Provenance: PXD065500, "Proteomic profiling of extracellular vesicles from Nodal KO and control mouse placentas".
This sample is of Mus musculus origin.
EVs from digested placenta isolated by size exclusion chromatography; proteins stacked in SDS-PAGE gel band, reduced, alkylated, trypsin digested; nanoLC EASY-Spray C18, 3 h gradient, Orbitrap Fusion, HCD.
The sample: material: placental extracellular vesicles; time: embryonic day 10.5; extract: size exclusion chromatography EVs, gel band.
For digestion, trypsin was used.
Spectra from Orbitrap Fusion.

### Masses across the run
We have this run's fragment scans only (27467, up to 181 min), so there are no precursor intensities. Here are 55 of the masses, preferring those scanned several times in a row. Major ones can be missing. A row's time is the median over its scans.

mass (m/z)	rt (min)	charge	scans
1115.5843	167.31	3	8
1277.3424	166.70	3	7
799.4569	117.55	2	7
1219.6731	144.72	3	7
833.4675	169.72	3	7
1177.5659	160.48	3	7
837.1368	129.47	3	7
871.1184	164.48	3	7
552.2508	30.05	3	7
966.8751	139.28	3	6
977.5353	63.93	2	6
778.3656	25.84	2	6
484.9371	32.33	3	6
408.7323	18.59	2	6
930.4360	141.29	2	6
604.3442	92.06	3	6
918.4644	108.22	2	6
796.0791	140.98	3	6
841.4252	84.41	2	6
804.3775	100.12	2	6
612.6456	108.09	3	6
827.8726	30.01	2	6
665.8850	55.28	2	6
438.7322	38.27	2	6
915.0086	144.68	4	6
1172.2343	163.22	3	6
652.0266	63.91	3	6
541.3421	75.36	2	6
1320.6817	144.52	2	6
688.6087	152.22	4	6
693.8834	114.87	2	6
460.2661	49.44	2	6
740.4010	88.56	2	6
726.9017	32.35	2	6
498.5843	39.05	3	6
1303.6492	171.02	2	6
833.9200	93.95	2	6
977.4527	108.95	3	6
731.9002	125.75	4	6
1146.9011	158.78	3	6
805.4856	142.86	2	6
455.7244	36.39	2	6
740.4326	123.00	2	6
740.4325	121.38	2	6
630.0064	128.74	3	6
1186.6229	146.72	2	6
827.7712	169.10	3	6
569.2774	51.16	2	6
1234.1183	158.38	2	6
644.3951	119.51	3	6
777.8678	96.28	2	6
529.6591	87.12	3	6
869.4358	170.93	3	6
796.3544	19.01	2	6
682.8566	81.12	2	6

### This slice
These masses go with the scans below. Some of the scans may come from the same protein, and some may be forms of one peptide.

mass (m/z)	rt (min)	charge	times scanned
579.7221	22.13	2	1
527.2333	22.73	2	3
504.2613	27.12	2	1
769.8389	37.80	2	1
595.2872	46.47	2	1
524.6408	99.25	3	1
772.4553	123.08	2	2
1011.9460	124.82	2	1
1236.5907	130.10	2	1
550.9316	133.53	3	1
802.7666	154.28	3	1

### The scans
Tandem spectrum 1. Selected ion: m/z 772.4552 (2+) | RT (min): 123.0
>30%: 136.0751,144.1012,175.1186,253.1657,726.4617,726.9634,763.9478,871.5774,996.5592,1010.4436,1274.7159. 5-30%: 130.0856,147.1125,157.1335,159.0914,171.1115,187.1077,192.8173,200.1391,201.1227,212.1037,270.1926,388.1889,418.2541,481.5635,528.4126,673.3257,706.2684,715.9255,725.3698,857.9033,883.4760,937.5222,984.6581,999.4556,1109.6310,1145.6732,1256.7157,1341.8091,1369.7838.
Plausible peptides: {"LREC[+58.0055]LPLIIFLR": "90%"}
Source protein: Small ribosomal subunit protein eS4 (Rps4x, P62702)
Peaks accounted for:
m/z 175.1186: y1
m/z 871.5774: y7
m/z 984.6581: y8
m/z 1145.6732: y9
m/z 1274.7159: y10
m/z 715.9255: y11++
m/z 270.1926: b2
m/z 673.3257: b5
m/z 883.4760: b7
m/z 996.5592: b8
m/z 1109.6310: b9
m/z 1256.7157: b10
m/z 1369.7838: b11
m/z 418.2541: y3-NH3
m/z 253.1657: b2-NH3
m/z 1341.8091: a11
m/z 763.9478: precursor-NH3++

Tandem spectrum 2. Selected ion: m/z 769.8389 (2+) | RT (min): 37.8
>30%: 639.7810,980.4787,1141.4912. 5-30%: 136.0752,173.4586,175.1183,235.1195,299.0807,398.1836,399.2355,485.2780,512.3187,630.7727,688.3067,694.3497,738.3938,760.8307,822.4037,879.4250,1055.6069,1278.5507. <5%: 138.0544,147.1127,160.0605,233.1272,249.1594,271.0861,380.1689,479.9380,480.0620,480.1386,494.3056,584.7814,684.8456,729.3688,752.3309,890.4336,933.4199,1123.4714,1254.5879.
Plausible peptides: {"YPHC[+58.0055]TGGAAGYIDR": "90%"}
Source protein: Heparan-alpha-glucosaminide N-acetyltransferase (Hgsnat, Q3UDW8)
Peaks accounted for:
m/z 175.1183: y1
m/z 694.3497: y6
m/z 822.4037: y8
m/z 879.4250: y9
m/z 980.4787: y10
m/z 1141.4912: y11
m/z 1278.5507: y12
m/z 639.7810: y12++
m/z 688.3067: y13++
m/z 398.1836: b3
m/z 1123.4714: y11-H2O
m/z 630.7727: y12-H2O++
m/z 380.1689: b3-H2O
m/z 233.1272: a2
m/z 760.8307: precursor-H2O++
m/z 235.1195: internal-PH
m/z 271.0861: internal-HC[+58.0055]-CO
m/z 299.0807: internal-HC[+58.0055]
m/z 136.0752: Imm-Y

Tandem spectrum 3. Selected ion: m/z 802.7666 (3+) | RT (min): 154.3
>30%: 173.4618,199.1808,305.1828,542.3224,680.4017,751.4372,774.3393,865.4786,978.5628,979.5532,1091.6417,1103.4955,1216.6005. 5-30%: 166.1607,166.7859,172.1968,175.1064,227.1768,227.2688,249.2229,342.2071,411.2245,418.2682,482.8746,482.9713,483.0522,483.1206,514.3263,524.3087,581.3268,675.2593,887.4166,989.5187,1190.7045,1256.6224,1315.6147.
Plausible peptides: {"LLDSLPSDTC[+58.0055]LVLLNAVYLSAK": "90%"}
Source protein: Plasma protease C1 inhibitor (Serping1, P97290)
Peaks accounted for:
m/z 305.1828: y3
m/z 418.2682: y4
m/z 581.3268: y5
m/z 680.4017: y6
m/z 751.4372: y7
m/z 865.4786: y8
m/z 978.5628: y9
m/z 1091.6417: y10
m/z 1190.7045: y11
m/z 989.5187: y18++
m/z 227.1768: b2
m/z 342.2071: b3
m/z 542.3224: b5
m/z 1103.4955: b10
m/z 1216.6005: b11
m/z 411.2245: b4-H2O
m/z 524.3087: b5-H2O
m/z 199.1808: a2
m/z 514.3263: a5
m/z 675.2593: internal-PSDTC[+58.0055]L
m/z 979.5532: y9 isotope

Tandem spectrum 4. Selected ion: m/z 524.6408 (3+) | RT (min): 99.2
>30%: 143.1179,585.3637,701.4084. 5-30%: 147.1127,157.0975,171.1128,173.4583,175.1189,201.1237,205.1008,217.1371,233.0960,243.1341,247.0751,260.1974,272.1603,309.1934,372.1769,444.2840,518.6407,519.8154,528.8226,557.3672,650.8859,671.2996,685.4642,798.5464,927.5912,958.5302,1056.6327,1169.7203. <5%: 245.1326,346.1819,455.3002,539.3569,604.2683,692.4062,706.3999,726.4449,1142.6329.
Plausible peptides: {"GITMLEEIKLPSIK": "99%"}
Source protein: Platelet-derived growth factor receptor alpha (Pdgfra, P26618)
Peaks accounted for:
m/z 147.1127: y1
m/z 260.1974: y2
m/z 444.2840: y4
m/z 557.3672: y5
m/z 685.4642: y6
m/z 798.5464: y7
m/z 927.5912: y8
m/z 1056.6327: y9
m/z 528.8226: y9++
m/z 1169.7203: y10
m/z 585.3637: y10++
m/z 650.8859: y11++
m/z 701.4084: y12++
m/z 171.1128: b2
m/z 272.1603: b3
m/z 539.3569: y5-H2O
m/z 519.8154: y9-H2O++
m/z 692.4062: y12-H2O++
m/z 143.1179: a2
m/z 518.6407: precursor-H2O+++
m/z 201.1237: internal-SI
m/z 205.1008: internal-TM-CO
m/z 217.1371: internal-ML-CO
m/z 233.0960: internal-TM
m/z 243.1341: internal-LE
m/z 245.1326: internal-ML
m/z 346.1819: internal-ITM
m/z 372.1769: internal-LEE

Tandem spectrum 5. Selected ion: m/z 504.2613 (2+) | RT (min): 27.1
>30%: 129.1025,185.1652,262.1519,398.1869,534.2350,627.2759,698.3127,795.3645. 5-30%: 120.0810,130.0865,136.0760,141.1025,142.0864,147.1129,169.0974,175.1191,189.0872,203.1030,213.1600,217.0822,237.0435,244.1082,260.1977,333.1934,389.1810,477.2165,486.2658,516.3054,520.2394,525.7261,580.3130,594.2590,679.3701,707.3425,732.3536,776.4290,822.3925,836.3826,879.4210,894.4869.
Plausible peptides: {"LVPASYDSR": "99%"}
Source protein: Platelet-derived growth factor receptor alpha (Pdgfra, P26618)
Peaks accounted for:
m/z 175.1191: y1
m/z 262.1519: y2
m/z 627.2759: y5
m/z 698.3127: y6
m/z 795.3645: y7
m/z 398.1869: y7++
m/z 213.1600: b2
m/z 389.1810: y7-H2O++
m/z 185.1652: a2
m/z 141.1025: internal-PA-CO
m/z 169.0974: internal-PA
m/z 136.0760: Imm-Y

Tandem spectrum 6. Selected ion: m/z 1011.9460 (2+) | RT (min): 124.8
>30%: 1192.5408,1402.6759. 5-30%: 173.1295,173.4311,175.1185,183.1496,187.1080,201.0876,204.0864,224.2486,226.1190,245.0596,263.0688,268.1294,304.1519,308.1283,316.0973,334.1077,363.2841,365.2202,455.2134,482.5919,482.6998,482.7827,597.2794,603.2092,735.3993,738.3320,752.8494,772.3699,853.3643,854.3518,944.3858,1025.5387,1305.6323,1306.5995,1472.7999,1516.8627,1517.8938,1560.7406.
Plausible peptides: {"C[+58.0055]TAEGTPLPEIDWMIC[+58.0055]K": "90%"}
Source protein: Platelet-derived growth factor receptor alpha (Pdgfra, P26618)
Peaks accounted for:
m/z 308.1283: y2
m/z 738.3320: y5
m/z 853.3643: y6
m/z 1192.5408: y9
m/z 1305.6323: y10
m/z 1402.6759: y11
m/z 1560.7406: y13
m/z 263.0688: b2
m/z 334.1077: b3
m/z 772.3699: y13-NH3++
m/z 245.0596: b2-H2O
m/z 316.0973: b3-H2O
m/z 603.2092: b6-H2O
m/z 201.0876: internal-AE
m/z 455.2134: internal-PEID

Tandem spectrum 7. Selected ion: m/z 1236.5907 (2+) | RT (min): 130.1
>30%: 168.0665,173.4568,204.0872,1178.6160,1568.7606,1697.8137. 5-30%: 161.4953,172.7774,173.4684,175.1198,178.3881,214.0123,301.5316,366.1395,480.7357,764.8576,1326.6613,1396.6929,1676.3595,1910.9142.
Plausible peptides: {"SC[+58.0055]TVLNVEGDAFGAGLLQSYVDR": "90%"}
Source protein: Neutral amino acid transporter B(0) (Slc1a5, P51912)
Peaks accounted for:
m/z 175.1198: y1
m/z 1178.6160: y11
m/z 1396.6929: y13
m/z 1568.7606: y15
m/z 1697.8137: y16
m/z 1910.9142: y18

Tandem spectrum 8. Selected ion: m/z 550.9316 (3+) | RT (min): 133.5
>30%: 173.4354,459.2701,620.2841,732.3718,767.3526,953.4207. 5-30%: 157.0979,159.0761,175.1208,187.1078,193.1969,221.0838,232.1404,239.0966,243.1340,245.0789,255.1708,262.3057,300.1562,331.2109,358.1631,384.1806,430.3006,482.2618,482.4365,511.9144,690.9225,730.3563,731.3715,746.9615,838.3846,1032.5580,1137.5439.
Plausible peptides: {"GVLEDALDAFC[+58.0055]QVGR": "90%"}
Source protein: Solute carrier family 35 member F6 (Slc35f6, Q8VE96)
Peaks accounted for:
m/z 175.1208: y1
m/z 232.1404: y2
m/z 331.2109: y3
m/z 459.2701: y4
m/z 620.2841: y5
m/z 767.3526: y6
m/z 384.1806: y6++
m/z 838.3846: y7
m/z 953.4207: y8
m/z 1137.5439: y10
m/z 157.0979: b2
m/z 243.1340: internal-LE
m/z 245.0789: internal-ED
m/z 300.1562: internal-DAL
m/z 358.1631: internal-LED

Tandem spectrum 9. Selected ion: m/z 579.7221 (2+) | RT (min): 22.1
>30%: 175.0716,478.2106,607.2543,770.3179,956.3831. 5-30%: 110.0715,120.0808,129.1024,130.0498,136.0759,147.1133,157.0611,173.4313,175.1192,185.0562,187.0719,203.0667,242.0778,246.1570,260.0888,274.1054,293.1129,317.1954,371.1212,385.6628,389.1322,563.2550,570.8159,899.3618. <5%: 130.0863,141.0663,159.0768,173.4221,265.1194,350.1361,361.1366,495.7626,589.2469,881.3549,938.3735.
Plausible peptides: {"DSGEYEC[+58.0055]AAR": "90%"}
Source protein: Platelet-derived growth factor receptor alpha (Pdgfra, P26618)
Peaks accounted for:
m/z 175.1192: y1
m/z 246.1570: y2
m/z 317.1954: y3
m/z 478.2106: y4
m/z 607.2543: y5
m/z 770.3179: y6
m/z 385.6628: y6++
m/z 899.3618: y7
m/z 956.3831: y8
m/z 203.0667: b2
m/z 260.0888: b3
m/z 389.1322: b4
m/z 589.2469: y5-H2O
m/z 881.3549: y7-H2O
m/z 938.3735: y8-H2O
m/z 185.0562: b2-H2O
m/z 242.0778: b3-H2O
m/z 371.1212: b4-H2O
m/z 175.0716: a2
m/z 361.1366: a4
m/z 159.0768: internal-GE-CO
m/z 187.0719: internal-GE
m/z 265.1194: internal-EY-CO
m/z 274.1054: internal-SGE
m/z 293.1129: internal-EY
m/z 350.1361: internal-GEY
m/z 136.0759: Imm-Y

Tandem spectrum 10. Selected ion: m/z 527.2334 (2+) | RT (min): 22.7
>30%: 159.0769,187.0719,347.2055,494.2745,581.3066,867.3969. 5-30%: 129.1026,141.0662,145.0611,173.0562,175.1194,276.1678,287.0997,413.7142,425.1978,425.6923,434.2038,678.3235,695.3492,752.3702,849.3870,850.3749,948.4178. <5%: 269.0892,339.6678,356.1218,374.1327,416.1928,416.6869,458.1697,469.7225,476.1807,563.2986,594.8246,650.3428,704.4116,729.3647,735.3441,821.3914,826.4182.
Plausible peptides: no reliable match

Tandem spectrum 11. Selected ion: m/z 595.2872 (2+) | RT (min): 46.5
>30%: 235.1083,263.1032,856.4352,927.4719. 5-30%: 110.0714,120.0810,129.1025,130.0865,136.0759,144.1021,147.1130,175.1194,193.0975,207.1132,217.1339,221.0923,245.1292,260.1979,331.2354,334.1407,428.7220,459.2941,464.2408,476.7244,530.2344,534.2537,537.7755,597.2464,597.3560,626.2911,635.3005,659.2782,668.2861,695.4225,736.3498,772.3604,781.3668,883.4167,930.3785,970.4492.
Plausible peptides: {"DFAC[+58.0055]VHQALK": "90%"}
Source protein: Plasma protease C1 inhibitor (Serping1, P97290)
Peaks accounted for:
m/z 147.1130: y1
m/z 260.1979: y2
m/z 331.2354: y3
m/z 459.2941: y4
m/z 695.4225: y6
m/z 856.4352: y7
m/z 428.7220: y7++
m/z 927.4719: y8
m/z 464.2408: y8++
m/z 537.7755: y9++
m/z 263.1032: b2
m/z 334.1407: b3
m/z 930.3785: b8
m/z 129.1025: y1-H2O
m/z 130.0865: y1-NH3
m/z 235.1083: a2
m/z 110.0714: Imm-H
m/z 120.0810: Imm-F

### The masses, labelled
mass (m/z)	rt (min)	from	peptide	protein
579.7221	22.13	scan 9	DSGEYEC[+58.0055]AAR	Pdgfra
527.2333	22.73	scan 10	unknown	-
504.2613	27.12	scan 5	LVPASYDSR	Pdgfra
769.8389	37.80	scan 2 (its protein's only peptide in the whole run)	YPHC[+58.0055]TGGAAGYIDR	Hgsnat (rests on one peptide)
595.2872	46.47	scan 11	DFAC[+58.0055]VHQALK	Serping1
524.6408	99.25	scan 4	GITMLEEIKLPSIK	Pdgfra
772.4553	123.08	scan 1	LREC[+58.0055]LPLIIFLR	Rps4x
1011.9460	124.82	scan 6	C[+58.0055]TAEGTPLPEIDWMIC[+58.0055]K	Pdgfra
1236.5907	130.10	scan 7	SC[+58.0055]TVLNVEGDAFGAGLLQSYVDR	Slc1a5
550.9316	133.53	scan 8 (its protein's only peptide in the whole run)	GVLEDALDAFC[+58.0055]QVGR	Slc35f6 (rests on one peptide)
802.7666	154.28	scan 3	LLDSLPSDTC[+58.0055]LVLLNAVYLSAK	Serping1

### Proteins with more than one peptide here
- Scans 3 and 11: 2 peptides of Plasma protease C1 inhibitor (Serping1, P97290). These scans cover residues 207-216 and 282-303 of its 504 residues.
- Scans 4, 5, 6 and 9: 4 peptides of Platelet-derived growth factor receptor alpha (Pdgfra, P26618). These scans cover residues 167-175, 257-270, 284-293 and 435-451 of its 1089 residues.